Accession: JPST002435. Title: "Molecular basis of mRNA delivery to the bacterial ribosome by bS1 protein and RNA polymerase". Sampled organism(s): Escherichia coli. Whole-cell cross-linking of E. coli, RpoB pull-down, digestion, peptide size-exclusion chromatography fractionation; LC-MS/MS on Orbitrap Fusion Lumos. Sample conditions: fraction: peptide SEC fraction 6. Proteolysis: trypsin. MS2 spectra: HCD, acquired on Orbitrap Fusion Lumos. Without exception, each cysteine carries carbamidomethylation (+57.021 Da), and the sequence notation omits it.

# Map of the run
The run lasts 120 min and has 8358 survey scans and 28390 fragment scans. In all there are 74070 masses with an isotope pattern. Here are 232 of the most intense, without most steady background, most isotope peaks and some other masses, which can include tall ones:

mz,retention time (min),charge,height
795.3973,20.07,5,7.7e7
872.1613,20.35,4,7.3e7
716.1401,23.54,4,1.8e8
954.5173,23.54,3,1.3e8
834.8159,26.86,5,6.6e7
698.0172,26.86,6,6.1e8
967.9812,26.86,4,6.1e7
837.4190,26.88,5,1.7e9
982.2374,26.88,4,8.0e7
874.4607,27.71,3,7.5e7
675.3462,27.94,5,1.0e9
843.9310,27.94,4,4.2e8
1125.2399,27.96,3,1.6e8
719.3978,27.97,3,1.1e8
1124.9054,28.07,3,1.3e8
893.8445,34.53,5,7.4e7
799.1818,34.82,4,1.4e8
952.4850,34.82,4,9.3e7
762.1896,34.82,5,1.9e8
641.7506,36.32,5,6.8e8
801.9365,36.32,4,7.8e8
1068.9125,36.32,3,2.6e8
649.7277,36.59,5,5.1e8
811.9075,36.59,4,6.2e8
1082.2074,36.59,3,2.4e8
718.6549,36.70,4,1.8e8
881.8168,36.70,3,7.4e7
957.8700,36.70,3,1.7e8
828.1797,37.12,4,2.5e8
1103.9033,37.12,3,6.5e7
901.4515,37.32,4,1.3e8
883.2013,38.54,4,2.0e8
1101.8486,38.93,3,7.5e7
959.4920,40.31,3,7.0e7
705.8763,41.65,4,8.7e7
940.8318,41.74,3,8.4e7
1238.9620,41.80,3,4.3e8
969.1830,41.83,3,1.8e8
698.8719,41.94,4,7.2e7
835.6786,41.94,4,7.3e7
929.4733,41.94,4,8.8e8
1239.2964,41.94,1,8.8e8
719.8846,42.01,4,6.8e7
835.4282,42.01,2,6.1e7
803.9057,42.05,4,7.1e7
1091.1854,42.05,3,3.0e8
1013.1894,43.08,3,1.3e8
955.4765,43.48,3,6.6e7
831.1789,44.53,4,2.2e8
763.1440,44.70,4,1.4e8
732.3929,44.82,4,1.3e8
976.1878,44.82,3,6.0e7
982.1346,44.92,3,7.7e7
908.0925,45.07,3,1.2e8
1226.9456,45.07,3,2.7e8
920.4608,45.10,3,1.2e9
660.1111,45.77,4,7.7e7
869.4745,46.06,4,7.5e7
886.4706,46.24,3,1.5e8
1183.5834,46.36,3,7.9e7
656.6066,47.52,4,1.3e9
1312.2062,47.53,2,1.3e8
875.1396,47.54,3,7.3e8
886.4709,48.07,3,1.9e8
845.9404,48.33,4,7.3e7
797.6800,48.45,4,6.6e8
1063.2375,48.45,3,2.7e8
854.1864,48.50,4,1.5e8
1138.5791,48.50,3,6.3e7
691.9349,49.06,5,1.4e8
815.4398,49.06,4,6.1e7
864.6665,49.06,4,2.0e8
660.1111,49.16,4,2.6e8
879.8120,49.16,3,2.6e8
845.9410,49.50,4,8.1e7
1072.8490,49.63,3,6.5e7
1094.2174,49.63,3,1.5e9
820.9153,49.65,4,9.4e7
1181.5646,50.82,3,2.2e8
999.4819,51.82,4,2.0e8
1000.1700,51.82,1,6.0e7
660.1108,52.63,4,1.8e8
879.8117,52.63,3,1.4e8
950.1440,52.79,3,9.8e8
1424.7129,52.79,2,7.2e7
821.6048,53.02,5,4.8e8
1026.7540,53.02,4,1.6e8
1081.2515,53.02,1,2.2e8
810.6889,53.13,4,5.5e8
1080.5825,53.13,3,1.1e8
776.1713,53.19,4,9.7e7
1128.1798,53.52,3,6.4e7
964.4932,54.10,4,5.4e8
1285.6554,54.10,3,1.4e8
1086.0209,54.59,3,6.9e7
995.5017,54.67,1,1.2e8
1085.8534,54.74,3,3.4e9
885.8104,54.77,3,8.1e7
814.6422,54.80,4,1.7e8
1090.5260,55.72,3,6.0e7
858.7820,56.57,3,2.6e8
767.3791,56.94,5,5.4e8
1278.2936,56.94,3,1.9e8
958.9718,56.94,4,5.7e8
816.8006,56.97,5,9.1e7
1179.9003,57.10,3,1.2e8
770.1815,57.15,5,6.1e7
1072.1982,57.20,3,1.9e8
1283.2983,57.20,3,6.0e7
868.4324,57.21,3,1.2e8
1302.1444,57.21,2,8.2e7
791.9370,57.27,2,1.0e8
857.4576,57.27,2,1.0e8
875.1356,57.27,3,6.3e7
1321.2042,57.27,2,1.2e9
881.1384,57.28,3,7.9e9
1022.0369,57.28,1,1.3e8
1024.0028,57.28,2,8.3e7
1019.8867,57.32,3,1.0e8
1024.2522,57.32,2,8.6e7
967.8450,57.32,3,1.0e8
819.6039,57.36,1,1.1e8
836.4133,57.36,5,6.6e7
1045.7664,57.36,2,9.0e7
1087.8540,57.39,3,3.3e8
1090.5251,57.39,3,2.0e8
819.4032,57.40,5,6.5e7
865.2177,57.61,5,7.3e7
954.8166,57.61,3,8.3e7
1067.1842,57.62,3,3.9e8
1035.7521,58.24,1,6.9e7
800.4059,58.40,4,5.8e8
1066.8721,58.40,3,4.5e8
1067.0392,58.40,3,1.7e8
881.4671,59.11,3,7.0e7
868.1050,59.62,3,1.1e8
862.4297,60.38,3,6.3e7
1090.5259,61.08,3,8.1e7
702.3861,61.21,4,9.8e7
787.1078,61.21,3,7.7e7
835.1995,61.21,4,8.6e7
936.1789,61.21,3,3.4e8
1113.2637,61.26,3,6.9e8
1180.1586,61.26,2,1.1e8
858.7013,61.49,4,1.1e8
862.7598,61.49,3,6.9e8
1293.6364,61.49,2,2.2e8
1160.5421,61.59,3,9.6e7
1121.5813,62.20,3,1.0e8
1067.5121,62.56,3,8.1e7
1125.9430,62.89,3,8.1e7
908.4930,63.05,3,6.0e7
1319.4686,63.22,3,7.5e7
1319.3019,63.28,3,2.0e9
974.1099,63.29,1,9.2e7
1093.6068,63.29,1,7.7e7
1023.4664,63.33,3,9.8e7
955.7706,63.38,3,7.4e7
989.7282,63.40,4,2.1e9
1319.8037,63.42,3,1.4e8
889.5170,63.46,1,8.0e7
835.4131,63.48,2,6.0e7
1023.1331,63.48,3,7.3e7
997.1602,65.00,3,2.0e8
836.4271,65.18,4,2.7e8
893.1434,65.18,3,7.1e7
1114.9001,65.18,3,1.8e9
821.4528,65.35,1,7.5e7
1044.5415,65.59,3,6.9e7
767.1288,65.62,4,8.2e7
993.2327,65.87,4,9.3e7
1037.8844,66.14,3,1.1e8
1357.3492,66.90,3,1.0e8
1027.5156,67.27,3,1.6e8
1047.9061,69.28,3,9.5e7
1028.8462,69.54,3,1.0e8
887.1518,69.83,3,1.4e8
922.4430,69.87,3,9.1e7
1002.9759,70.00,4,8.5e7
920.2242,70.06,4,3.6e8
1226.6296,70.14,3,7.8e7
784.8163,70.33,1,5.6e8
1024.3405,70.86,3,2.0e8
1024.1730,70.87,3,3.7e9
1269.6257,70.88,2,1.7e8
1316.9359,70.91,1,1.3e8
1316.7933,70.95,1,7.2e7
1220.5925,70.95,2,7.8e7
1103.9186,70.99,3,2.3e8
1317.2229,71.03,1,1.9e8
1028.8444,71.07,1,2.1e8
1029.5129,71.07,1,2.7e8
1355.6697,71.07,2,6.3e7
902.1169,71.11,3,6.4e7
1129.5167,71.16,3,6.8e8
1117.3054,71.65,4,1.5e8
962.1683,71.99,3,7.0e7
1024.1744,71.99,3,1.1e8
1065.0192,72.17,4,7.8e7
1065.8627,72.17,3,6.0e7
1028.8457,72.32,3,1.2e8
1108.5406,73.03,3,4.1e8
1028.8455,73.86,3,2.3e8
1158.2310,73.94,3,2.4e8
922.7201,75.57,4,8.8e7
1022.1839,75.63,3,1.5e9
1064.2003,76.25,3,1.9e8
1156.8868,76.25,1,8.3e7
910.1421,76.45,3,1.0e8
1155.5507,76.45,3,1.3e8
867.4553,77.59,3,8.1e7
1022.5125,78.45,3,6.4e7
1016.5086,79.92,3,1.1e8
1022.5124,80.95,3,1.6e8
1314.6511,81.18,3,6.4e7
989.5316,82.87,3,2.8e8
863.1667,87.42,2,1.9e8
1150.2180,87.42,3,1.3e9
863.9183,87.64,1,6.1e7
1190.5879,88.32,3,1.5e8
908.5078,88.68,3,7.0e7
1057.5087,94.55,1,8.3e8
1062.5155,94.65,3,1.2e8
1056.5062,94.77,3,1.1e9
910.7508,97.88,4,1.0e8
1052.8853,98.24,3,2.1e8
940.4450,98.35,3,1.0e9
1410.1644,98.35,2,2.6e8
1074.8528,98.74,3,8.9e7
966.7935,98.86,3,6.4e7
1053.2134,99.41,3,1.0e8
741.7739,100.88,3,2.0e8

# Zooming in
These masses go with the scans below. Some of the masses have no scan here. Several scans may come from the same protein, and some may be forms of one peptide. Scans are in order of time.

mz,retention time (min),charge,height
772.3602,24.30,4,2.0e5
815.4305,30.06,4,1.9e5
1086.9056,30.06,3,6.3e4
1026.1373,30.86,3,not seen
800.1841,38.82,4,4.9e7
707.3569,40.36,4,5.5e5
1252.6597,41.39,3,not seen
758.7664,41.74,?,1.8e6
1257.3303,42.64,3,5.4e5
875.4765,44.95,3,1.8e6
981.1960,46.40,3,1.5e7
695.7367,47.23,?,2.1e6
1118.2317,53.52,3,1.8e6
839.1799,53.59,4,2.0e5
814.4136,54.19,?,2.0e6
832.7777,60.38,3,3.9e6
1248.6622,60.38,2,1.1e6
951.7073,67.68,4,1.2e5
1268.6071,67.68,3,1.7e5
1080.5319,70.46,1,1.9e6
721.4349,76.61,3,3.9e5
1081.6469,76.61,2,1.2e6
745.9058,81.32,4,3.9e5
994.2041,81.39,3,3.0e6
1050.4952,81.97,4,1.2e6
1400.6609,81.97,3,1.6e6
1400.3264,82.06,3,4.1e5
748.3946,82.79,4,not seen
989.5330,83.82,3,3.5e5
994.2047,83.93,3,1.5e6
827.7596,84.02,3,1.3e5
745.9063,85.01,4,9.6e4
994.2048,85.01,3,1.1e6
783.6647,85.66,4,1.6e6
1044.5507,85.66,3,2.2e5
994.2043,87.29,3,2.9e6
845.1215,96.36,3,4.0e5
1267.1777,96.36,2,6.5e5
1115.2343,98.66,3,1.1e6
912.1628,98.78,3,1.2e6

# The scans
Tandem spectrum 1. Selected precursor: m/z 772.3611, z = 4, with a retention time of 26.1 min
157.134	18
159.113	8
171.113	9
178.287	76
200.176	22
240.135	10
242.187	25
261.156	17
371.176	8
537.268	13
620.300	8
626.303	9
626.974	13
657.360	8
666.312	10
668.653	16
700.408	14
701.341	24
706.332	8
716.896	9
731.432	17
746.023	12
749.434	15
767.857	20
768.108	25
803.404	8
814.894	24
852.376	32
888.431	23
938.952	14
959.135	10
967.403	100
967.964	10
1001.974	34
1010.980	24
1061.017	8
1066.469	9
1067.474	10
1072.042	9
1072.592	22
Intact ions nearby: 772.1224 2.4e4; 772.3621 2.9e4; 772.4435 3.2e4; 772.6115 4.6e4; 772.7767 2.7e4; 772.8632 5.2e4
Potential peptides: {"EKDGAVEAEDRVTIDFTGSVDGEEFEGGK": 0.90}
Source protein: Trigger factor (tig, P0A851)
Labelled peaks:
  171.113 internal AV
  240.135 b2-H2O
  261.156 y3
  537.268 y5
  626.303 b17³⁺
  666.312 y6
  767.857 precursor-H2O⁴⁺
  768.108 precursor-NH3⁴⁺
  814.894 b15²⁺
  852.376 y8
  888.431 b16²⁺
  938.952 b17²⁺
  967.403 y9
  1001.974 b19-H2O²⁺
  1010.980 b19²⁺
  1066.469 y10
  1067.474 y10 isotope

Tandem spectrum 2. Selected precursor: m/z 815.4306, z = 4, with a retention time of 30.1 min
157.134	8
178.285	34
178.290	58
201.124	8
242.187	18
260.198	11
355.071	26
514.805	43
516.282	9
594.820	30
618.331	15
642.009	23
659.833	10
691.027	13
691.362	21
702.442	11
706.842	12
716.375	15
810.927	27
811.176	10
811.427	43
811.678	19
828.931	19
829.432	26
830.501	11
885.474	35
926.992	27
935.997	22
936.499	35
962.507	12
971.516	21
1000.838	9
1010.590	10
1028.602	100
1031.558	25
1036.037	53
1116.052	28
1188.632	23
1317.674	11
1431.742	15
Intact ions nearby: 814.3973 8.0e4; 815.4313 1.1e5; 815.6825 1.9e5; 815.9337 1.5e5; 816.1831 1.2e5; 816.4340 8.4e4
Potential peptides: {"LSLGFSHPVDHQLPAGITAECPTQTEIVLK": 0.90}
Source protein: Large ribosomal subunit protein uL6 (rplF, P0AG57)
Labelled peaks:
  201.124 b2
  242.187 y2-H2O
  260.198 y2
  514.805 y9²⁺
  594.820 y10²⁺
  659.833 b12²⁺
  691.027 b20³⁺
  691.362 b20³⁺ isotope
  702.442 y6
  716.375 b13²⁺
  810.927 precursor-H2O⁴⁺
  811.176 precursor-NH3⁴⁺
  828.931 b16²⁺
  829.432 b16²⁺ isotope
  830.501 y7
  885.474 b17²⁺
  926.992 b18-H2O²⁺
  935.997 b18²⁺
  936.499 b18²⁺ isotope
  962.507 b19-H2O²⁺
  971.516 b19²⁺
  1010.590 y9-H2O
  1028.602 y9
  1036.037 b20²⁺
  1116.052 b21²⁺
  1188.632 y10
  1317.674 y11
  1431.742 b13

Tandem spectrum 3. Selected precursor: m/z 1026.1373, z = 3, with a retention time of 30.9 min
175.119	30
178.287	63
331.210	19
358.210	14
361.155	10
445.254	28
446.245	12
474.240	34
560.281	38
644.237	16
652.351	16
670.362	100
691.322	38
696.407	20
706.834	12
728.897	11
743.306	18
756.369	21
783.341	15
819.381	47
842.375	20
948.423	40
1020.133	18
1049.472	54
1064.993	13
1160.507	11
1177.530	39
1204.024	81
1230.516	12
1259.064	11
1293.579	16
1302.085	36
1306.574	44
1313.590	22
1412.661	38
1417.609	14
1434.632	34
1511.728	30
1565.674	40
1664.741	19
Potential peptides: {"IMTGAPVPEGCEAVVMQEQTEQMDNGVR": 0.99}
Source protein: Molybdopterin molybdenumtransferase (moeA, P12281)
Labelled peaks:
  175.119 y1
  331.210 y3
  361.155 internal MTGA
  445.254 y4
  446.245 a5
  474.240 b5
  560.281 y5
  644.237 internal PEGCEA
  652.351 b7-H2O
  670.362 b7
  691.322 y6
  783.341 y13²⁺
  819.381 y7
  948.423 y8
  1020.133 precursor-H2O³⁺
  1049.472 y9
  1160.507 y10-NH3
  1177.530 y10
  1204.024 y21²⁺
  1293.579 y23-NH3²⁺
  1302.085 y23²⁺
  1306.574 y11
  1313.590 b13
  1412.661 b14
  1417.609 y12-NH3
  1434.632 y12
  1511.728 b15
  1565.674 y13
  1664.741 y14

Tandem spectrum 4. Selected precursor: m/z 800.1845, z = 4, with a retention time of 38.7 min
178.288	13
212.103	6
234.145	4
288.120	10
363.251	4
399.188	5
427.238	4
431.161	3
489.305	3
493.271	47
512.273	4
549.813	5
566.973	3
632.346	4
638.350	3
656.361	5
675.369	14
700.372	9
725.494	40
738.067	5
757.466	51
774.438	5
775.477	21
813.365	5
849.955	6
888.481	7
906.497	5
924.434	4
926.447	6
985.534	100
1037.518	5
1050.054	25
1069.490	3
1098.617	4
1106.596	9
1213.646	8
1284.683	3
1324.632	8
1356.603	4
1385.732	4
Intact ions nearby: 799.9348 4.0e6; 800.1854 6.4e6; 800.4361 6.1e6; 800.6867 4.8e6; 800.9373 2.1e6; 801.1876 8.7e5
Potential peptides: unidentified

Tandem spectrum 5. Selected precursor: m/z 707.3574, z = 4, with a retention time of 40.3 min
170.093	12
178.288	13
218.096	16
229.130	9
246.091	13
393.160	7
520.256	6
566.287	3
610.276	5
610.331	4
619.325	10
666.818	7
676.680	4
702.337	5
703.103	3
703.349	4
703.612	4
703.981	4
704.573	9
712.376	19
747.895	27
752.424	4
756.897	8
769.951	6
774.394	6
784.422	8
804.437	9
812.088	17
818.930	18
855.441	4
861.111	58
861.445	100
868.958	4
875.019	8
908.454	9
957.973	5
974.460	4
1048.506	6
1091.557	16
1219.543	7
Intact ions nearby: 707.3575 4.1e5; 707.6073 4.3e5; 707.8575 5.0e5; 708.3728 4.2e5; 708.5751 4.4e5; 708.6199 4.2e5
Potential peptides: {"NMFIRPSDEELAGFKPDFIVMNGAK": 0.99}
Source protein: Phosphoenolpyruvate carboxykinase (ATP) (pckA, Q8X733)
Labelled peaks:
  218.096 a2
  246.091 b2
  393.160 b3
  520.256 y5
  610.276 b10²⁺
  610.331 y11²⁺
  619.325 y6
  666.818 b11²⁺
  702.337 b12²⁺
  703.103 precursor-NH3⁴⁺
  703.349 internal PDFIVM
  712.376 y13²⁺
  747.895 y14²⁺
  774.394 y21³⁺
  804.437 y15²⁺
  812.088 y22³⁺
  861.111 y23³⁺
  861.445 y23³⁺ isotope
  868.958 y16²⁺
  1091.557 y10
  1219.543 b10

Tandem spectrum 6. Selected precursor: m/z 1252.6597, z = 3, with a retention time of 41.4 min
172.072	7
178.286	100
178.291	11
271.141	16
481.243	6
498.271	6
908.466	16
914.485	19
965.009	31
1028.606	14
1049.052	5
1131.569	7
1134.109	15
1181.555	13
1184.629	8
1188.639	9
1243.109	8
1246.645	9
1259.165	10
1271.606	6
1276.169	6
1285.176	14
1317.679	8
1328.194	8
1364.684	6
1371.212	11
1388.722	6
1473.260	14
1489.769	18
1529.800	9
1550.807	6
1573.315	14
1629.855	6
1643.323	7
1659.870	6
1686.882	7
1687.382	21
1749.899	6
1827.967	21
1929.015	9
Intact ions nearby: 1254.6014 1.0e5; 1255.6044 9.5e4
Relative to scan 2, this peptide measures about 497.26 Da heavier. Recurring here: that scan's y9, y10 and y11. Moved by the same mass, divided by the ion's charge: scan 2's b12²⁺ to 908.466 (b17²⁺ here), b13 to 1929.015 (b18 here), b13²⁺ to 965.009 (b18²⁺ here), b17²⁺ to 1134.109 (b22²⁺ here), b18²⁺ to 1184.629 (b23²⁺ here).
Potential peptides: {"GNVINLSLGFSHPVDHQLPAGITAECPTQTEIVLK": 0.99}
Source protein: Large ribosomal subunit protein uL6 (rplF, P0AG57)
Labelled peaks:
  172.072 b2
  271.141 b3
  481.243 b5-NH3
  498.271 b5
  908.466 b17²⁺
  914.485 y17²⁺
  965.009 b18²⁺
  1028.606 y9
  1049.052 b20²⁺
  1134.109 b22²⁺
  1184.629 b23²⁺
  1188.639 y10
  1259.165 y23²⁺
  1276.169 b25-NH3²⁺
  1317.679 y11
  1364.684 b26²⁺
  1371.212 y25²⁺
  1388.722 y12
  1473.260 y27²⁺
  1489.769 y13
  1529.800 y28²⁺
  1550.807 b15
  1573.315 y29²⁺
  1629.855 y30²⁺
  1659.870 y15
  1686.882 y31²⁺
  1687.382 y31²⁺ isotope
  1827.967 y17
  1929.015 b18

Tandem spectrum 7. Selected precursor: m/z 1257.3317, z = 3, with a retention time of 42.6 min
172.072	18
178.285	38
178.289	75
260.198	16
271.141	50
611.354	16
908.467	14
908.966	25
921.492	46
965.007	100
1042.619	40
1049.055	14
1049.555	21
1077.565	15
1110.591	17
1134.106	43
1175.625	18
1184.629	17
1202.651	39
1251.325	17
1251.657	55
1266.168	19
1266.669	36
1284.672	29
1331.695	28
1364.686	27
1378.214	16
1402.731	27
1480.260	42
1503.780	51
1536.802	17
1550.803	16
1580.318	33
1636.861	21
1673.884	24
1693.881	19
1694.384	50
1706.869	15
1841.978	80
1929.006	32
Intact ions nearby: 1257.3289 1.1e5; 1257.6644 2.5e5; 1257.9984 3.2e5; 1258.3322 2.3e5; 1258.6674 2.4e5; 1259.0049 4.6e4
Compared with scan 6, the neutral mass is about 14.02 Da heavier. Shared peaks include scan 6's b15, b17²⁺, b18, b18²⁺, b20²⁺, b22²⁺, b23²⁺ and b26²⁺. Shifted by that mass: scan 6's y9 to 1042.619, y10 to 1202.651, y11 to 1331.695, y12 to 1402.731, y13 to 1503.780.
Potential peptides: {"GNVINLSLGFSHPVDHQLPAGITAECPTQTE[Methyl]IVLK": 0.80}
Source protein: Large ribosomal subunit protein uL6 (rplF, P0AG57), if the peptide is right
Labelled peaks:
  172.072 b2
  260.198 y2
  271.141 b3
  611.354 b6
  908.467 b17²⁺
  908.966 b17²⁺ isotope
  921.492 y17²⁺
  965.007 b18²⁺
  1042.619 y9
  1049.055 b20²⁺
  1049.555 b20²⁺ isotope
  1077.565 b21²⁺
  1110.591 y20²⁺
  1134.106 b22²⁺
  1175.625 b23-H2O²⁺
  1184.629 b23²⁺
  1202.651 y10
  1251.325 precursor-H2O³⁺
  1251.657 precursor-NH3³⁺
  1266.168 y23²⁺
  1266.669 y23²⁺ isotope
  1284.672 b25²⁺
  1331.695 y11
  1364.686 b26²⁺
  1378.214 y25²⁺
  1402.731 y12
  1480.260 y27²⁺
  1503.780 y13
  1536.802 y28²⁺
  1550.803 b15
  1580.318 y29²⁺
  1636.861 y30²⁺
  1673.884 y15
  1693.881 y31²⁺
  1694.384 y31²⁺ isotope
  1841.978 y17
  1929.006 b18

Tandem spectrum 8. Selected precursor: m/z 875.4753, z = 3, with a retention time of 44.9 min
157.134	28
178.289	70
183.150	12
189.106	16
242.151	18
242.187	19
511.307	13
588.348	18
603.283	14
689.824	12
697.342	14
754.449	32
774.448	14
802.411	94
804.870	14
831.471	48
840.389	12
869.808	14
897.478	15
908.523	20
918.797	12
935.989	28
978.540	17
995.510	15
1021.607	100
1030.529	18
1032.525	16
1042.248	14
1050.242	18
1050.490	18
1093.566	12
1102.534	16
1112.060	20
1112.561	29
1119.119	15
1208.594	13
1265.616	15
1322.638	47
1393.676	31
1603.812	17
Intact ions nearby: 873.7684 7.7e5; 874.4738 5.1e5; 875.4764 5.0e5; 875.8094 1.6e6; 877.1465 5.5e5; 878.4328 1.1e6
Potential peptides: {"KALAEQLPGIPIAGGDDFGSVTAGLAR": 0.90}
Source protein: Uncharacterized chaperone protein YegD (yegD, P36928)
Labelled peaks:
  242.151 internal QL
  511.307 b10²⁺
  588.348 y6
  697.342 y15²⁺
  754.449 b7
  774.448 y8
  802.411 y17²⁺
  831.471 y9
  869.808 precursor-NH3³⁺
  897.478 b18²⁺
  908.523 b9
  935.989 y20²⁺
  978.540 y10
  1021.607 b10
  1093.566 y11
  1112.561 y23-NH3²⁺
  1208.594 y12
  1265.616 y13
  1322.638 y14
  1393.676 y15
  1603.812 y17

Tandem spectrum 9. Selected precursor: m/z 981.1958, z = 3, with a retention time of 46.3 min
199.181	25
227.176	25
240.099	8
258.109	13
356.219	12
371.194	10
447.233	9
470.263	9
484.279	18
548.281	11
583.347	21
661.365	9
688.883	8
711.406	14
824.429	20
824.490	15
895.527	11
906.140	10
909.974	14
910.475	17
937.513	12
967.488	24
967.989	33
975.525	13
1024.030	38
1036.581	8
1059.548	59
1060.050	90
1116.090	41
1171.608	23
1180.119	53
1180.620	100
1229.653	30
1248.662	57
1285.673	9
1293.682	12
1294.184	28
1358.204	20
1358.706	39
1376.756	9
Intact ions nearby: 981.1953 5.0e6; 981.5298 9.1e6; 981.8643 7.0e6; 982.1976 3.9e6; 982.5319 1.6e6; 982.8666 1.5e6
Potential peptides: {"ILEQVQLALDNAQEKPDVIYLTGGSAR": 0.99}
Source protein: Uncharacterized chaperone protein YegD (yegD, P36928)
Labelled peaks:
  199.181 a2
  227.176 b2
  240.099 internal EQ-H2O
  258.109 internal EQ
  356.219 b3
  371.194 internal LEQ
  447.233 y5
  470.263 internal LEQV
  484.279 b4
  548.281 y6
  583.347 b5
  661.365 y7
  688.883 y13²⁺
  711.406 b6
  824.429 y8
  824.490 b7
  895.527 b8
  909.974 y17²⁺
  910.475 y17²⁺ isotope
  937.513 y9
  967.488 y18²⁺
  967.989 y18²⁺ isotope
  975.525 precursor-NH3³⁺
  1024.030 y19²⁺
  1036.581 y10
  1059.548 y20²⁺
  1060.050 y20²⁺ isotope
  1116.090 y21²⁺
  1171.608 y22-NH3²⁺
  1180.119 y22²⁺
  1180.620 y22²⁺ isotope
  1229.653 y23²⁺
  1248.662 y12
  1293.682 y24²⁺
  1294.184 y24²⁺ isotope
  1358.204 y25²⁺
  1358.706 y25²⁺ isotope
  1376.756 y13

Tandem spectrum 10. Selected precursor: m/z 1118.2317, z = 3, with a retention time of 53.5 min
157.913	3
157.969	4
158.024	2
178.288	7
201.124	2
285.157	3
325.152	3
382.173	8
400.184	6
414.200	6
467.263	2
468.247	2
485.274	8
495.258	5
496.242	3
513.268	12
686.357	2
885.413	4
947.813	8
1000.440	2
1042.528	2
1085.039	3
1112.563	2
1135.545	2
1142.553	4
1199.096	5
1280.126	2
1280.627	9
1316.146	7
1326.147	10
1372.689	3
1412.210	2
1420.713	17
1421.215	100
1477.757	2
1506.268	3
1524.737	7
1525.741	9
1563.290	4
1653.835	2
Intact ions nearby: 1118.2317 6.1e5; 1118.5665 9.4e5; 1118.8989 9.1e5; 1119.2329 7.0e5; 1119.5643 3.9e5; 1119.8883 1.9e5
Potential peptides: {"EVNGLPLAYLDSAASAQKPSQVIDAEAEFYR": 0.60}
Source protein: Cysteine desulfurase (sufS, Q7ADI4), if the peptide is right
Labelled peaks:
  201.124 a2
  285.157 internal NGL
  325.152 b3-H2O
  382.173 b4-H2O
  400.184 b4
  485.274 a5
  495.258 b5-H2O
  496.242 b5-NH3
  513.268 b5
  885.413 y7
  1000.440 y8
  1112.563 precursor-NH3³⁺
  1280.126 y23²⁺
  1412.210 y26-NH3²⁺
  1420.713 y26²⁺
  1524.737 y13
  1525.741 y13 isotope

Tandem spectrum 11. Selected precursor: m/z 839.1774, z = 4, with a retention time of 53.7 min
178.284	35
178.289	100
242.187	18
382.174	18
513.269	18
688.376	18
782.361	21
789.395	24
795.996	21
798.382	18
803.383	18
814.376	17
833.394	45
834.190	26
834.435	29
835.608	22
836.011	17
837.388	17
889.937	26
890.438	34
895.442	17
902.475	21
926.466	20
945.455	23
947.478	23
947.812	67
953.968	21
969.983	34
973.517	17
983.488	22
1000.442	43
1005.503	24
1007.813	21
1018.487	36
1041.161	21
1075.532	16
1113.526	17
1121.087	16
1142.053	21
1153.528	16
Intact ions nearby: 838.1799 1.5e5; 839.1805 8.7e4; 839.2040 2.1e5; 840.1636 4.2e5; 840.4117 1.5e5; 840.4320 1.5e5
Potential peptides: {"EVNGLPLAYLDSAASAQKPSQVIDAEAEFYR with an M+1 precursor": 0.90}
Source protein: Cysteine desulfurase (sufS, Q7ADI4)
Labelled peaks:
  382.174 b4-H2O
  513.269 b5
  814.376 y6
  926.466 y16²⁺
  947.478 y26³⁺
  947.812 y26³⁺ isotope
  969.983 y17²⁺
  1000.442 y8
  1005.503 y18²⁺
  1075.532 y20-H2O²⁺
  1113.526 y9
  1142.053 y21²⁺

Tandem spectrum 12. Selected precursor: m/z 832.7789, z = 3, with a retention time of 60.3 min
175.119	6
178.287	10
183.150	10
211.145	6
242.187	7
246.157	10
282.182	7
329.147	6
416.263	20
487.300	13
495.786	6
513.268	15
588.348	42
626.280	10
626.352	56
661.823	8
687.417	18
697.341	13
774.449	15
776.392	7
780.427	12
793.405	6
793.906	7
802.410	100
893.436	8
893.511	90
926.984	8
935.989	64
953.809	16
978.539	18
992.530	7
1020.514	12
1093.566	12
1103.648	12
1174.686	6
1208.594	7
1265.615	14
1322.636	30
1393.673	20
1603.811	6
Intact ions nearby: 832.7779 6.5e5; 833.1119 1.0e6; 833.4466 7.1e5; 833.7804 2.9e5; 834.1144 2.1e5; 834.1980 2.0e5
Against scan 8, the neutral mass is about 128.09 Da lighter. Recurring here: that scan's y12, y13, y14, y15, y15²⁺, y17, y17²⁺ and y20²⁺. Shifted by that mass: scan 8's b7 to 626.352 (b6 here), b9 to 780.427 (b8 here), b10 to 893.511 (b9 here).
Potential peptides: {"ALAEQLPGIPIAGGDDFGSVTAGLAR": 0.99}
Source protein: Uncharacterized chaperone protein YegD (yegD, P36928)
Labelled peaks:
  175.119 y1
  183.150 internal LP-CO
  211.145 internal LP
  246.157 y2
  282.182 internal PIA
  329.147 internal AEQ
  416.263 y4
  487.300 y5
  513.268 b5
  588.348 y6
  626.352 b6
  661.823 y14²⁺
  687.417 y7
  697.341 y15²⁺
  774.449 y8
  780.427 b8
  793.405 y17-H2O²⁺
  793.906 y17-H2O²⁺ isotope
  802.410 y17²⁺
  893.511 b9
  926.984 y20-H2O²⁺
  935.989 y20²⁺
  978.539 y10
  992.530 y21²⁺
  1093.566 y11
  1103.648 b11
  1174.686 b12
  1208.594 y12
  1265.615 y13
  1322.636 y14
  1393.673 y15
  1603.811 y17

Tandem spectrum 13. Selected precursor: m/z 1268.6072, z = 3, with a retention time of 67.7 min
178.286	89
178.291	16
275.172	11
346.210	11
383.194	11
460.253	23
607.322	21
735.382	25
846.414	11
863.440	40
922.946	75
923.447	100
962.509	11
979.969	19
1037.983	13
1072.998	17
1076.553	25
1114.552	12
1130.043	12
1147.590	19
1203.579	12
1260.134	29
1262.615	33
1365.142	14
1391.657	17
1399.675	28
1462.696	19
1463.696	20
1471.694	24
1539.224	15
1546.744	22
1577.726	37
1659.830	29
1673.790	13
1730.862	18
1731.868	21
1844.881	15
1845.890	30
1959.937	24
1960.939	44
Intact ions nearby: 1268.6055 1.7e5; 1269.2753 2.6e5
Potential peptides: {"ATLEEAIDAAREEFLADNPGIDAEDANVQQFNAQK": 0.99}
Source protein: Acidic protein MsyB (msyB, P25738)
Labelled peaks:
  275.172 y2
  346.210 y3
  383.194 internal PGID
  460.253 y4
  607.322 y5
  735.382 y6
  846.414 y7-NH3
  863.440 y7
  922.946 y17²⁺
  923.447 b17²⁺
  962.509 y8
  979.969 y18²⁺
  1072.998 y20²⁺
  1076.553 y9
  1147.590 y10
  1262.615 y11
  1391.657 y12
  1399.675 b13
  1462.696 y13
  1463.696 y13 isotope
  1546.744 b14
  1577.726 y14
  1659.830 b15
  1673.790 y15-NH3
  1730.862 b16
  1731.868 b16 isotope
  1844.881 y17
  1845.890 b17
  1959.937 b18
  1960.939 b18 isotope

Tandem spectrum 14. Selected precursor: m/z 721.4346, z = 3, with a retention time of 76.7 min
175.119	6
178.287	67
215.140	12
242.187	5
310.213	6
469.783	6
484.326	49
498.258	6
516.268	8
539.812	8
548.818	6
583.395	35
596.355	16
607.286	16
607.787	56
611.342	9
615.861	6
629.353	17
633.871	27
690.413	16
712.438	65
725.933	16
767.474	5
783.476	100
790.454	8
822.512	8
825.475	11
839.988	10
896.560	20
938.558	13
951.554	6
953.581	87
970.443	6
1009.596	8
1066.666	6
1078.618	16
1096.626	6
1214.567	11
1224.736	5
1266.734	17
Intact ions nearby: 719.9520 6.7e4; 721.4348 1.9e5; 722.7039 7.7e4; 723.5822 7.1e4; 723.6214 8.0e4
Potential peptides: {"LTTAELPVIASLGIAEVPVIR": 0.99}
Source protein: Molybdopterin molybdenumtransferase (moeA, P12281)
Labelled peaks:
  175.119 y1
  215.140 b2
  310.213 internal LPV
  484.326 y4
  498.258 b5-H2O
  516.268 b5
  583.395 y5
  611.342 b6-H2O
  629.353 b6
  712.438 y6
  767.474 y15²⁺
  783.476 y7
  825.475 b8
  896.560 y8
  938.558 b9
  953.581 y9
  1009.596 b10
  1066.666 y10
  1078.618 b11-H2O
  1096.626 b11
  1224.736 y12
  1266.734 b13

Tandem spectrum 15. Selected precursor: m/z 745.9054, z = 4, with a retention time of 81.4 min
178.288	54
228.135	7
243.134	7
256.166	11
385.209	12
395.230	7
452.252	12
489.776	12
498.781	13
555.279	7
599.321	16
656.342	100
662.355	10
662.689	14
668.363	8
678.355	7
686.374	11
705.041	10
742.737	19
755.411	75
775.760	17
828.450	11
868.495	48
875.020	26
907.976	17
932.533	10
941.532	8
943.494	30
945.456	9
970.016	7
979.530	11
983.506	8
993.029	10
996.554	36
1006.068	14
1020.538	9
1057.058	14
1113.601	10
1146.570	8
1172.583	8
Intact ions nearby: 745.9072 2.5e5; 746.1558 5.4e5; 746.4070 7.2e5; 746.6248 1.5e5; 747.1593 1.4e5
Potential peptides: {"AALESTLAAITESLKE[Methyl]GDAVQLVGFGTFK": 0.35, "AALESTLAAITE[Methyl]SLKEGDAVQLVGFGTFK": 0.35, "AALESTLAAITESLKEGD[Methyl]AVQLVGFGTFK": 0.15}
Same sequence; the site is what is uncertain.
Source protein: DNA-binding protein HU-alpha (hupA, P0ACF2), if the peptide is right
Labelled peaks (best match):
  228.135 internal VQ
  243.134 internal LE
  256.166 b3
  385.209 b4
  395.230 y3
  452.252 y4
  489.776 y9-H2O²⁺
  498.781 y9²⁺
  555.279 b6-H2O
  599.321 y5
  656.342 y6
  668.363 b7-H2O
  686.374 b7
  755.411 y7
  828.450 b9
  868.495 y8
  907.976 b18²⁺
  941.532 b10
  943.494 b19²⁺
  970.016 y18²⁺
  979.530 y9-NH3
  993.029 b20²⁺
  996.554 y9
  1020.538 y19²⁺
  1057.058 b21²⁺
  1113.601 b22²⁺

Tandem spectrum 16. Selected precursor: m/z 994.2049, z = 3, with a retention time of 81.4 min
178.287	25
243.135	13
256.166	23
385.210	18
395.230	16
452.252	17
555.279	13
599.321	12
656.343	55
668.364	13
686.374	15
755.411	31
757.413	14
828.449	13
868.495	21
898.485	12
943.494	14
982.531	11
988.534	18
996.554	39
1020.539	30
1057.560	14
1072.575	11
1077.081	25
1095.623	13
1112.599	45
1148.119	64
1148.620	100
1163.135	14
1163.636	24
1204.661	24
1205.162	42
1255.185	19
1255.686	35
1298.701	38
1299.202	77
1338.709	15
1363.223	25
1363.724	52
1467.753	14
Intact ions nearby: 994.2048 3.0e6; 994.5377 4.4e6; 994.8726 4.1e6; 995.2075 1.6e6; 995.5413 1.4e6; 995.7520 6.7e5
Potential peptides: {"AALESTLAAITE[Methyl]SLKEGDAVQLVGFGTFK": 0.85}
Source protein: DNA-binding protein HU-alpha (hupA, P0ACF2)
Labelled peaks:
  243.135 internal LE
  256.166 b3
  385.210 b4
  395.230 y3
  452.252 y4
  555.279 b6-H2O
  599.321 y5
  656.343 y6
  668.364 b7-H2O
  686.374 b7
  755.411 y7
  757.413 b8
  828.449 b9
  868.495 y8
  898.485 y17²⁺
  943.494 b19²⁺
  988.534 precursor-NH3³⁺
  996.554 y9
  1020.539 y19²⁺
  1077.081 y20²⁺
  1095.623 y10
  1112.599 y21²⁺
  1148.119 y22²⁺
  1148.620 y22²⁺ isotope
  1163.135 b23²⁺
  1163.636 b23²⁺ isotope
  1204.661 y23²⁺
  1205.162 y23²⁺ isotope
  1255.185 y24²⁺
  1255.686 y24²⁺ isotope
  1298.701 y25²⁺
  1299.202 y25²⁺ isotope
  1338.709 y13
  1363.223 y26²⁺
  1363.724 y26²⁺ isotope
  1467.753 y14

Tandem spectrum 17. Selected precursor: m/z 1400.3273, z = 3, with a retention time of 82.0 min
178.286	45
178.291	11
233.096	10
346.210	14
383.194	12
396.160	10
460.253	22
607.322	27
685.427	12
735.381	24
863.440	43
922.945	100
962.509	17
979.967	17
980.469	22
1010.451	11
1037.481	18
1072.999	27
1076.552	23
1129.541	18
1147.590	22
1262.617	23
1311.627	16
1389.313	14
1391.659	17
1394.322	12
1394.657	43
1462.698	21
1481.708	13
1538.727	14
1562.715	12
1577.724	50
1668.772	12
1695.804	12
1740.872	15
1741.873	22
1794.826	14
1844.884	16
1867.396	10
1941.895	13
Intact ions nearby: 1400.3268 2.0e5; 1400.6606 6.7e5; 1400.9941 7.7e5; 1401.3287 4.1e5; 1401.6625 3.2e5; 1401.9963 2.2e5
Relative to scan 13, the neutral mass is about 395.16 Da heavier. Recurring here: that scan's y11, y12, y13, y14, y17, y17²⁺, y18²⁺ and y20²⁺. Moved by the same mass: that scan's b13 to 1794.826 (b16 here), b14 to 1941.895 (b17 here).
Potential peptides: {"TMYATLEEAIDAAREEFLADNPGIDAEDANVQQFNAQK": 0.99}
Source protein: Acidic protein MsyB (msyB, P25738)
Labelled peaks:
  233.096 b2
  346.210 y3
  383.194 internal PGID
  396.160 b3
  460.253 y4
  607.322 y5
  735.381 y6
  863.440 y7
  922.945 y17²⁺
  962.509 y8
  979.967 y18²⁺
  980.469 y18²⁺ isotope
  1010.451 b9
  1037.481 y19²⁺
  1072.999 y20²⁺
  1076.552 y9
  1129.541 y21²⁺
  1147.590 y10
  1262.617 y11
  1311.627 b24²⁺
  1391.659 y12
  1394.322 precursor-H2O³⁺
  1394.657 precursor-NH3³⁺
  1462.698 y13
  1538.727 y28²⁺
  1577.724 y14
  1668.772 b31²⁺
  1794.826 b16
  1844.884 y17
  1941.895 b17

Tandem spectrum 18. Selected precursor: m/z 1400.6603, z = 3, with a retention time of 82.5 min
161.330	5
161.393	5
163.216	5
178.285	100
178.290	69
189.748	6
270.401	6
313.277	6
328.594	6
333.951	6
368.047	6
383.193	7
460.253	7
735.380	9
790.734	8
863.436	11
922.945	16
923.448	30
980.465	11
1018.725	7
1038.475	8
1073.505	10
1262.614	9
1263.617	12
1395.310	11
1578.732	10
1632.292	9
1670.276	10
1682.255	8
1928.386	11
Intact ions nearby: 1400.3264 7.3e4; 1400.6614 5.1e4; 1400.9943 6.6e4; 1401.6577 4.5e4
Potential peptides: {"TMYATLEEAIDAAREEFLADNPGIDAEDAN[Deamidated]VQQFNAQK": 0.35, "TMYATLEEAIDAAREEFLADNPGIDAEDANVQQFNAQK with an M+1 precursor": 0.10, "TMYATLEEAIDAAREEFLADNPGIDAEDANVQ[Deamidated]QFNAQK": 0.05}
Source protein: Acidic protein MsyB (msyB, P25738), if the peptide is right
Labelled peaks (best match):
  460.253 y4
  735.380 y6
  863.436 y7
  923.448 y17²⁺
  980.465 y18²⁺
  1073.505 y20²⁺
  1263.617 y11
  1578.732 y14

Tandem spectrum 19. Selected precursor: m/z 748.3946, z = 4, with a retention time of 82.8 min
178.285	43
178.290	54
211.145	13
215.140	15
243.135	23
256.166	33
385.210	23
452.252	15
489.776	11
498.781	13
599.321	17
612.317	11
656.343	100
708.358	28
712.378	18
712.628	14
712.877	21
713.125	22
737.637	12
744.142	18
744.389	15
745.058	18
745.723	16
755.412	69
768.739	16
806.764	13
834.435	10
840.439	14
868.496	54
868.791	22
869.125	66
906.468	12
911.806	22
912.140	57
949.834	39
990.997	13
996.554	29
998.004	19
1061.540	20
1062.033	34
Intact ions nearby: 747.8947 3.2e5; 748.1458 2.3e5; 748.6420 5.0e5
Potential peptides: {"AALESTLAAITESLKEGDAVQLVGFGTFK with an aluminium ion in place of three protons (+23.958 Da) (unlocalised)": 0.40}
Source protein: DNA-binding protein HU-alpha (hupA, P0ACF2), if the peptide is right
Labelled peaks:
  215.140 internal TL
  243.135 internal LE
  256.166 b3
  385.210 b4
  452.252 y4
  489.776 y9-H2O²⁺
  498.781 y9²⁺
  599.321 y5
  656.343 y6
  712.877 y27⁴⁺
  713.125 y27⁴⁺ isotope
  755.412 y7
  806.764 y23³⁺
  840.439 y24³⁺
  868.496 y8
  996.554 y9
  998.004 b20²⁺
  1062.033 b21²⁺

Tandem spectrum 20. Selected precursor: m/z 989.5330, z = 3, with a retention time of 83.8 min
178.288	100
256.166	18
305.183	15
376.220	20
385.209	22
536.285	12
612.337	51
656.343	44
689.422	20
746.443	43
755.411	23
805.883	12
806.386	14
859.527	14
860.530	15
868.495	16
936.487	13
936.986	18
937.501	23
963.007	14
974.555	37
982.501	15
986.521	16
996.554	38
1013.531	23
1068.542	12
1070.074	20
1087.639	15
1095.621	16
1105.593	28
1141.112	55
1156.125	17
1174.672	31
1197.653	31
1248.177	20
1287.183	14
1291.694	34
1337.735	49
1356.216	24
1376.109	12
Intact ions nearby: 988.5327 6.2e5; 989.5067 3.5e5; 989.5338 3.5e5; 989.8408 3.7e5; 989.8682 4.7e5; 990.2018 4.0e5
Against scan 16, the neutral mass is about 14.02 Da lighter. Shared peaks include that scan's b3, b4, y6, y7, y8, y9 and y10. Shifted by that mass, divided by the ion's charge: scan 16's b19²⁺ to 936.487, b23²⁺ to 1156.125, y19²⁺ to 1013.531, y20²⁺ to 1070.074, y21²⁺ to 1105.593.
Potential peptides: {"AALESTLAAITESLKEGDAVQLVGFGTFK": 0.99}
Source protein: DNA-binding protein HU-alpha (hupA, P0ACF2)
Labelled peaks:
  256.166 b3
  385.209 b4
  656.343 y6
  755.411 y7
  868.495 y8
  936.487 b19²⁺
  936.986 b19²⁺ isotope
  963.007 y18²⁺
  996.554 y9
  1013.531 y19²⁺
  1070.074 y20²⁺
  1095.621 y10
  1105.593 y21²⁺
  1141.112 y22²⁺
  1156.125 b23²⁺
  1197.653 y23²⁺
  1248.177 y24²⁺
  1291.694 y25²⁺
  1356.216 y26²⁺
Another precursor seems to contribute: IVQGDVPEVMADCTIYSLDIGSLLAGTK, charge 3, m/z 989.17; its peaks: y3 305.183, y4 376.220, b6 612.337, y7 689.422, y8 746.443, y9 859.527, b9 937.501, y10 974.555, b10 1068.542, y11 1087.639, y12 1174.672, y13 1337.735

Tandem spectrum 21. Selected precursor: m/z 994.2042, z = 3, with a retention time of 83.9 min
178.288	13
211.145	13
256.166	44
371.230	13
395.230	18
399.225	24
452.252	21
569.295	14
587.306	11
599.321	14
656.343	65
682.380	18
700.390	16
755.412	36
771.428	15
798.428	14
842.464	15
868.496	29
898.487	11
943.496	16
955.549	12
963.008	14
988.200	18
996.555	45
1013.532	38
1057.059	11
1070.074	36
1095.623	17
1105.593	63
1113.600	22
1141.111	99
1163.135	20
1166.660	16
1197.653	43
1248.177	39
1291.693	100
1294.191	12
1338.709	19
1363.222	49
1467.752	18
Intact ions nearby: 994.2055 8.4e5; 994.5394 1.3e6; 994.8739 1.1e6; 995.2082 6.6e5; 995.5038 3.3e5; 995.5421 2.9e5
The same precursor as scan 16, but 2 min later. A modification may sit on another residue here, which would move the fragments between the two sites. Shared peaks include scan 16's y7, y8, y9, y10, y13, y14, y17²⁺ and y26²⁺.
Potential peptides: {"AALE[Methyl]STLAAITESLKEGDAVQLVGFGTFK": 0.90}
Source protein: DNA-binding protein HU-alpha (hupA, P0ACF2)
Labelled peaks:
  256.166 b3
  371.230 a4
  395.230 y3
  399.225 b4
  452.252 y4
  569.295 b6-H2O
  587.306 b6
  599.321 y5
  656.343 y6
  682.380 b7-H2O
  700.390 b7
  755.412 y7
  771.428 b8
  798.428 y15²⁺
  842.464 b9
  868.496 y8
  898.487 y17²⁺
  943.496 b19²⁺
  955.549 b10
  963.008 y18²⁺
  988.200 precursor-H2O³⁺
  996.555 y9
  1013.532 y19²⁺
  1057.059 b21²⁺
  1070.074 y20²⁺
  1095.623 y10
  1105.593 y21²⁺
  1113.600 b22²⁺
  1141.111 y22²⁺
  1163.135 b23²⁺
  1166.660 y11
  1197.653 y23²⁺
  1248.177 y24²⁺
  1291.693 y25²⁺
  1338.709 y13
  1363.222 y26²⁺
  1467.752 y14

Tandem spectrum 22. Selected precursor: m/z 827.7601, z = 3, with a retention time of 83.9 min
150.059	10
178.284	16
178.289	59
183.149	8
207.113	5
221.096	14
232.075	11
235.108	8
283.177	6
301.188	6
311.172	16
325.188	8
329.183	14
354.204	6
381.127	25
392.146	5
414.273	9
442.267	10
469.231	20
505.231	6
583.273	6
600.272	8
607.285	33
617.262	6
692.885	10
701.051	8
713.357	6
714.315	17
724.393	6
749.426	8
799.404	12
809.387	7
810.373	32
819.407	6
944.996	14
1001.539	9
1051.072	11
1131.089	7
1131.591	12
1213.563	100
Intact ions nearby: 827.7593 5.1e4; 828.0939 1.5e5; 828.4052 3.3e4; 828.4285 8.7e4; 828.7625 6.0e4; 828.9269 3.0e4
Potential peptides: {"SFLGASGLKPQQVALFEDLVCAM": 0.90}
Source protein: Uncharacterized chaperone protein YegD (yegD, P36928)
Labelled peaks:
  150.059 y1
  207.113 a2
  221.096 y2
  235.108 b2
  329.183 internal LGAS
  381.127 y3
  392.146 internal FED
  505.231 internal LFED
  692.885 b14²⁺
  749.426 b15²⁺
  944.996 b18²⁺
  1001.539 b19²⁺
  1051.072 b20²⁺
  1131.089 b21²⁺
  1131.591 b21²⁺ isotope

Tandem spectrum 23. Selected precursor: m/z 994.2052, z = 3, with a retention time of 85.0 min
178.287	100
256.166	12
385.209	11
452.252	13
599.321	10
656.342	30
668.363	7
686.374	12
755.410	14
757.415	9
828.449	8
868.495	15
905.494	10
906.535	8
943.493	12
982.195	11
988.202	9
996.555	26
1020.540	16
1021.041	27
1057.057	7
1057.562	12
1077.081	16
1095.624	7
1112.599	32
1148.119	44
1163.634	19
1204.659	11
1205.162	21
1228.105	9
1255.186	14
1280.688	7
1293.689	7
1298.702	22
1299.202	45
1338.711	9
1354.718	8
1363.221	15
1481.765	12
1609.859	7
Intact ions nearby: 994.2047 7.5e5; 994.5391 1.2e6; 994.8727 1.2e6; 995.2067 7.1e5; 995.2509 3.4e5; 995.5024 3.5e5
The same precursor as scan 16, but 4 min later. A modification may sit on another residue here, which would move the fragments between the two sites. Recurring here: scan 16's y19²⁺, y20²⁺, y21²⁺, y22²⁺, y23²⁺, y24²⁺, y25²⁺ and y26²⁺.
Potential peptides: {"AALESTLAAITESLKE[Methyl]GDAVQLVGFGTFK": 0.85}
Source protein: DNA-binding protein HU-alpha (hupA, P0ACF2)
Labelled peaks:
  256.166 b3
  385.209 b4
  452.252 y4
  599.321 y5
  656.342 y6
  668.363 b7-H2O
  686.374 b7
  755.410 y7
  757.415 b8
  828.449 b9
  868.495 y8
  905.494 y17²⁺
  943.493 b19²⁺
  988.202 precursor-H2O³⁺
  996.555 y9
  1020.540 y19²⁺
  1021.041 y19²⁺ isotope
  1057.057 b21²⁺
  1057.562 b21²⁺ isotope
  1077.081 y20²⁺
  1095.624 y10
  1112.599 y21²⁺
  1148.119 y22²⁺
  1204.659 y23²⁺
  1205.162 y23²⁺ isotope
  1255.186 y24²⁺
  1293.689 b26²⁺
  1298.702 y25²⁺
  1299.202 y25²⁺ isotope
  1338.711 y13
  1354.718 y26-NH3²⁺
  1363.221 y26²⁺
  1481.765 y14
  1609.859 y15

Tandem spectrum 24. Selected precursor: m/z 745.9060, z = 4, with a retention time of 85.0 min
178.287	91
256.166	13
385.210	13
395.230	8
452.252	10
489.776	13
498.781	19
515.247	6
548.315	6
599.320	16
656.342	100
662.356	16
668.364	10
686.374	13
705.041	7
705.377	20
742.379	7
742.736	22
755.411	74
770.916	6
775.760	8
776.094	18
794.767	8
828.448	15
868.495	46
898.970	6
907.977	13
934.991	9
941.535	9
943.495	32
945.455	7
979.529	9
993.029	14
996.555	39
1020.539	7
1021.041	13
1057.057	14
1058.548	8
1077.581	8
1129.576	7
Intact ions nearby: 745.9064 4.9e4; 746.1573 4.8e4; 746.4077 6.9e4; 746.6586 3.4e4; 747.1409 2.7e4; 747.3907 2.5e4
Potential peptides: {"AALESTLAAITESLKE[Methyl]GDAVQLVGFGTFK": 0.35, "AALESTLAAITE[Methyl]SLKEGDAVQLVGFGTFK": 0.35, "AALESTLAAITESLKEGD[Methyl]AVQLVGFGTFK": 0.15}
Same sequence; the site is what is uncertain.
Source protein: DNA-binding protein HU-alpha (hupA, P0ACF2)
Labelled peaks (best match):
  256.166 b3
  385.210 b4
  395.230 y3
  452.252 y4
  489.776 y9-H2O²⁺
  498.781 y9²⁺
  548.315 y10²⁺
  599.320 y5
  656.342 y6
  668.364 b7-H2O
  686.374 b7
  755.411 y7
  828.448 b9
  868.495 y8
  898.970 b18-H2O²⁺
  907.977 b18²⁺
  941.535 b10
  943.495 b19²⁺
  979.529 y9-NH3
  993.029 b20²⁺
  996.555 y9
  1020.539 y19²⁺
  1021.041 y19²⁺ isotope
  1057.057 b21²⁺

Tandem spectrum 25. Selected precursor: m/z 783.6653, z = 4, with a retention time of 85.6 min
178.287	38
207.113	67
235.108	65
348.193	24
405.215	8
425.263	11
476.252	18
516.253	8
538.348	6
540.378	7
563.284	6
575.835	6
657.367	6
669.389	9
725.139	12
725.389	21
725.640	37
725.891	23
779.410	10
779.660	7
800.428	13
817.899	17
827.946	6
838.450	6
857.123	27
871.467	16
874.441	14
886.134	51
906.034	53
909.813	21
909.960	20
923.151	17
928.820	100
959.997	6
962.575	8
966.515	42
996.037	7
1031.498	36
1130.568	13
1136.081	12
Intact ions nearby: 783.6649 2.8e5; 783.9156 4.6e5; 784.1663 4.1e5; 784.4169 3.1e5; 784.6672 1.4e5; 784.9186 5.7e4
Against scan 22, the neutral mass is about 650.37 Da heavier. Shared peaks include scan 22's b2. Moved by the same mass: that scan's y1 to 800.428 (y6 here), y2 to 871.467 (y7 here), y3 to 1031.498 (y8 here).
Potential peptides: {"SFLGASGLKPQQVALFEDLVCAMMLHIR": 0.99}
Source protein: Uncharacterized chaperone protein YegD (yegD, P36928)
Labelled peaks:
  207.113 a2
  235.108 b2
  348.193 b3
  405.215 b4
  425.263 y3
  476.252 b5
  516.253 y8²⁺
  538.348 y4
  563.284 b6
  657.367 b13²⁺
  669.389 y5
  725.139 y26⁴⁺
  725.389 y26⁴⁺ isotope
  725.640 y26⁴⁺ 2nd isotope
  725.891 y26⁴⁺ 3rd isotope
  779.410 precursor-NH3⁴⁺
  779.660 precursor-NH3⁴⁺ isotope
  800.428 y6
  817.899 y13²⁺
  857.123 y22³⁺
  871.467 y7
  874.441 y14²⁺
  886.134 y23³⁺
  909.813 y24³⁺
  909.960 y15²⁺
  928.820 y25³⁺
  966.515 y26³⁺
  1031.498 y8
  1130.568 y9
  1136.081 y19²⁺

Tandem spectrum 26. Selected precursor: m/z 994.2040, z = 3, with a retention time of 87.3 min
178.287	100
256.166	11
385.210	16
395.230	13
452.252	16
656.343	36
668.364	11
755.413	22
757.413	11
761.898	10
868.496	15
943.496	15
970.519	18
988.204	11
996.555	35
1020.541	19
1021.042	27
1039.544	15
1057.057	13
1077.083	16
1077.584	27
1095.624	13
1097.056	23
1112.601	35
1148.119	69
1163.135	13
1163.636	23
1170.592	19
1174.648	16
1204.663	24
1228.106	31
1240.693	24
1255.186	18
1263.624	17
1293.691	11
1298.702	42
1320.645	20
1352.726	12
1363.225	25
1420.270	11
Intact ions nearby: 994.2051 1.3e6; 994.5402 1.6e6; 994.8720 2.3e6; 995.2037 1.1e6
Potential peptides: unknown

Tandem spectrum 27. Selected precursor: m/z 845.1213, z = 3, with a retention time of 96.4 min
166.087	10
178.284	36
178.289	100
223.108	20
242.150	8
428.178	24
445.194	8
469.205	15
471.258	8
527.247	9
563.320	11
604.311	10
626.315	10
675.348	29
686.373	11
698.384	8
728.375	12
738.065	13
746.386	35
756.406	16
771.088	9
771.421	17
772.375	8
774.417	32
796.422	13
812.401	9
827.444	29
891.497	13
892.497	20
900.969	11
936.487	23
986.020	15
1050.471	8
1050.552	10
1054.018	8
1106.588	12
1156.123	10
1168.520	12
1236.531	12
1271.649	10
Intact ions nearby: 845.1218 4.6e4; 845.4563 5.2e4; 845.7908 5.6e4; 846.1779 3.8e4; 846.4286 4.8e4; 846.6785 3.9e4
Against scan 20, the neutral mass is about 433.24 Da lighter. Recurring here: that scan's b19²⁺ and b23²⁺. Shifted by that mass, divided by the ion's charge: that scan's y6 to 223.108 (y2 here), y9 to 563.320 (y5 here), y18²⁺ to 746.386 (y14²⁺ here).
Potential peptides: {"AALESTLAAITESLKEGDAVQLVGF": 0.90}
Source protein: DNA-binding protein HU-alpha (hupA, P0ACF2)
Labelled peaks:
  166.087 y1
  223.108 y2
  563.320 y5
  686.373 b7
  746.386 y14²⁺
  900.969 b18²⁺
  936.487 b19²⁺
  986.020 b20²⁺
  1106.588 b22²⁺
  1156.123 b23²⁺

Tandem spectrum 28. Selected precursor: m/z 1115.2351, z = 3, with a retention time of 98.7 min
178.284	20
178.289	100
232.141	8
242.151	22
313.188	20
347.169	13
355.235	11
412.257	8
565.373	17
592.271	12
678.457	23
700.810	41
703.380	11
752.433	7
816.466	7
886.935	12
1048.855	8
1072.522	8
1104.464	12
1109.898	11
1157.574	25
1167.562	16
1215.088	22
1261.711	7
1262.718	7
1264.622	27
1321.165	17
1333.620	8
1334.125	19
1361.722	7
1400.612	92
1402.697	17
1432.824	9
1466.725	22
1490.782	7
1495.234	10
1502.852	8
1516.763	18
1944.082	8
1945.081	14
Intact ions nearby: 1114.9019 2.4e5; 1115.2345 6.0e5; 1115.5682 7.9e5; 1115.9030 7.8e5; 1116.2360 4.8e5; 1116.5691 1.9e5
Potential peptides: {"GIALPILPWWNAVAINDVPAQSDFYSSAN[Deamidated]GR": 0.90}
Source protein: Uncharacterized chaperone protein YegD (yegD, P36928)
Labelled peaks:
  232.141 y2
  242.151 b3
  347.169 y3
  355.235 b4
  565.373 b6
  592.271 y6
  678.457 b7
  700.810 y13²⁺
  1104.464 y10
  1261.711 b11
  1262.718 b11 isotope
  1333.620 y24²⁺
  1334.125 y24²⁺ isotope
  1400.612 y13
  1495.234 y27²⁺
  1502.852 b14
  1944.082 b18
  1945.081 b18 isotope

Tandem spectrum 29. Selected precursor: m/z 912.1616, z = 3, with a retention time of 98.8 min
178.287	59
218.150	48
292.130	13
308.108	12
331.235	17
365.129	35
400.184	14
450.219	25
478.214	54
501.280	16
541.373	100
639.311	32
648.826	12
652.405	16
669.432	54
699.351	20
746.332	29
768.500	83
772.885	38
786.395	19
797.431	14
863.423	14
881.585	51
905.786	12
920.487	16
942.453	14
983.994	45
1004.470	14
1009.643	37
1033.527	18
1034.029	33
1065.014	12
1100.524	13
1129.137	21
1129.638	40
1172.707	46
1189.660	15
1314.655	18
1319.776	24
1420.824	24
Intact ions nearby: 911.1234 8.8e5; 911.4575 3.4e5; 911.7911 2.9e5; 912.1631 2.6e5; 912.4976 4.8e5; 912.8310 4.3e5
Potential peptides: {"FCGLPGNPVSATLTFYQLVQPLLAK": 0.99}
Source protein: Molybdopterin molybdenumtransferase (moeA, P12281)
Labelled peaks:
  218.150 y2
  292.130 internal YQ
  308.108 b2
  331.235 y3
  365.129 b3
  450.219 a4
  478.214 b4
  541.373 y5
  652.405 y6-NH3
  669.432 y6
  746.332 b7
  768.500 y7
  881.585 y8
  942.453 b9
  1009.643 y9
  1100.524 b11
  1129.137 y21²⁺
  1129.638 y21²⁺ isotope
  1172.707 y10
  1314.655 b13
  1319.776 y11
  1420.824 y12

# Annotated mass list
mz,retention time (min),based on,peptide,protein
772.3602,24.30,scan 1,EKDGAVEAEDRVTIDFTGSVDGEEFEGGK,tig
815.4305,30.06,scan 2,LSLGFSHPVDHQLPAGITAECPTQTEIVLK,rplF
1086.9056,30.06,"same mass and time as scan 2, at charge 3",LSLGFSHPVDHQLPAGITAECPTQTEIVLK,rplF
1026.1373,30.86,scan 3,IMTGAPVPEGCEAVVMQEQTEQMDNGVR,moeA
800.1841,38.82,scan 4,unassigned,-
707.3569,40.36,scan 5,NMFIRPSDEELAGFKPDFIVMNGAK,pckA
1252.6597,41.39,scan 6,GNVINLSLGFSHPVDHQLPAGITAECPTQTEIVLK,rplF
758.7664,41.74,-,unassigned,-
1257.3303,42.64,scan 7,GNVINLSLGFSHPVDHQLPAGITAECPTQTE[Methyl]IVLK (uncertain),"rplF, if the peptide is right"
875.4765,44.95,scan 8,KALAEQLPGIPIAGGDDFGSVTAGLAR,yegD
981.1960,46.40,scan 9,ILEQVQLALDNAQEKPDVIYLTGGSAR,yegD
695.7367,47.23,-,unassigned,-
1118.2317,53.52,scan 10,EVNGLPLAYLDSAASAQKPSQVIDAEAEFYR (uncertain),"sufS, if the peptide is right"
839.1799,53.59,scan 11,EVNGLPLAYLDSAASAQKPSQVIDAEAEFYR with an M+1 precursor,sufS
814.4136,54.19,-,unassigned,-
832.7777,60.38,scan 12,ALAEQLPGIPIAGGDDFGSVTAGLAR,yegD
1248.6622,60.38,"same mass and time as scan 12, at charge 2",ALAEQLPGIPIAGGDDFGSVTAGLAR,yegD
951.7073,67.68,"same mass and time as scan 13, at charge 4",ATLEEAIDAAREEFLADNPGIDAEDANVQQFNAQK,msyB
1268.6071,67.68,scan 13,ATLEEAIDAAREEFLADNPGIDAEDANVQQFNAQK,msyB
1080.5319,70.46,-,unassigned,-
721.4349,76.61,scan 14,LTTAELPVIASLGIAEVPVIR,moeA
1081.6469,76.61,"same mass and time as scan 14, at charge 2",LTTAELPVIASLGIAEVPVIR,moeA
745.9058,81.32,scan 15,AALESTLAAITESLKE[Methyl]GDAVQLVGFGTFK (only a guess),"hupA, if the peptide is right"
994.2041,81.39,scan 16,AALESTLAAITE[Methyl]SLKEGDAVQLVGFGTFK,hupA
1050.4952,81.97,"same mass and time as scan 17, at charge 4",TMYATLEEAIDAAREEFLADNPGIDAEDANVQQFNAQK,msyB
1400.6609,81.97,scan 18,TMYATLEEAIDAAREEFLADNPGIDAEDAN[Deamidated]VQQFNAQK (only a guess),"msyB, if the peptide is right"
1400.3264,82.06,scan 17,TMYATLEEAIDAAREEFLADNPGIDAEDANVQQFNAQK,msyB
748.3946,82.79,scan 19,AALESTLAAITESLKEGDAVQLVGFGTFK with an aluminium ion in place of three protons (+23.958 Da) (unlocalised) (only a guess),"hupA, if the peptide is right"
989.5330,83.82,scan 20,AALESTLAAITESLKEGDAVQLVGFGTFK,hupA
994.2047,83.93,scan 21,AALE[Methyl]STLAAITESLKEGDAVQLVGFGTFK,hupA
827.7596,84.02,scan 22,SFLGASGLKPQQVALFEDLVCAM,yegD
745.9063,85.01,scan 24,AALESTLAAITESLKE[Methyl]GDAVQLVGFGTFK (site uncertain),hupA
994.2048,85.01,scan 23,AALESTLAAITESLKE[Methyl]GDAVQLVGFGTFK,hupA
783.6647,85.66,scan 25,SFLGASGLKPQQVALFEDLVCAMMLHIR,yegD
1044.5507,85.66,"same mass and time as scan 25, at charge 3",SFLGASGLKPQQVALFEDLVCAMMLHIR,yegD
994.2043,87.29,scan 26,unassigned,-
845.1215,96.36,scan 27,AALESTLAAITESLKEGDAVQLVGF,hupA
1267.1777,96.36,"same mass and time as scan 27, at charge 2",AALESTLAAITESLKEGDAVQLVGF,hupA
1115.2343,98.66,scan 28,GIALPILPWWNAVAINDVPAQSDFYSSAN[Deamidated]GR,yegD
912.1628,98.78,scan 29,FCGLPGNPVSATLTFYQLVQPLLAK,moeA

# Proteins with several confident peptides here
- Scans 2 and 6: 2 peptides of Large ribosomal subunit protein uL6 (rplF, P0AG57). These scans cover residues 100-134 of its 177 residues. Scan 7 may belong here too.
- Scans 3, 14 and 29: 3 peptides of Molybdopterin molybdenumtransferase (moeA, P12281). These scans cover residues 98-125, 156-176 and 294-318 of its 411 residues.
- Scans 8, 9, 12, 22, 25 and 28: 6 peptides of Uncharacterized chaperone protein YegD (yegD, P36928). These scans cover residues 111-138, 277-307, 385-411 and 417-443 of its 450 residues.
- Scans 13 and 17: 2 peptides of Acidic protein MsyB (msyB, P25738). These scans cover residues 2-39 of its 124 residues. Scan 18 may belong here too.
- Scans 16, 20, 21, 23, 24 and 27: 2 peptides of DNA-binding protein HU-alpha (hupA, P0ACF2). These scans cover residues 23-51 of its 90 residues. Scans 15 and 19 may belong here too.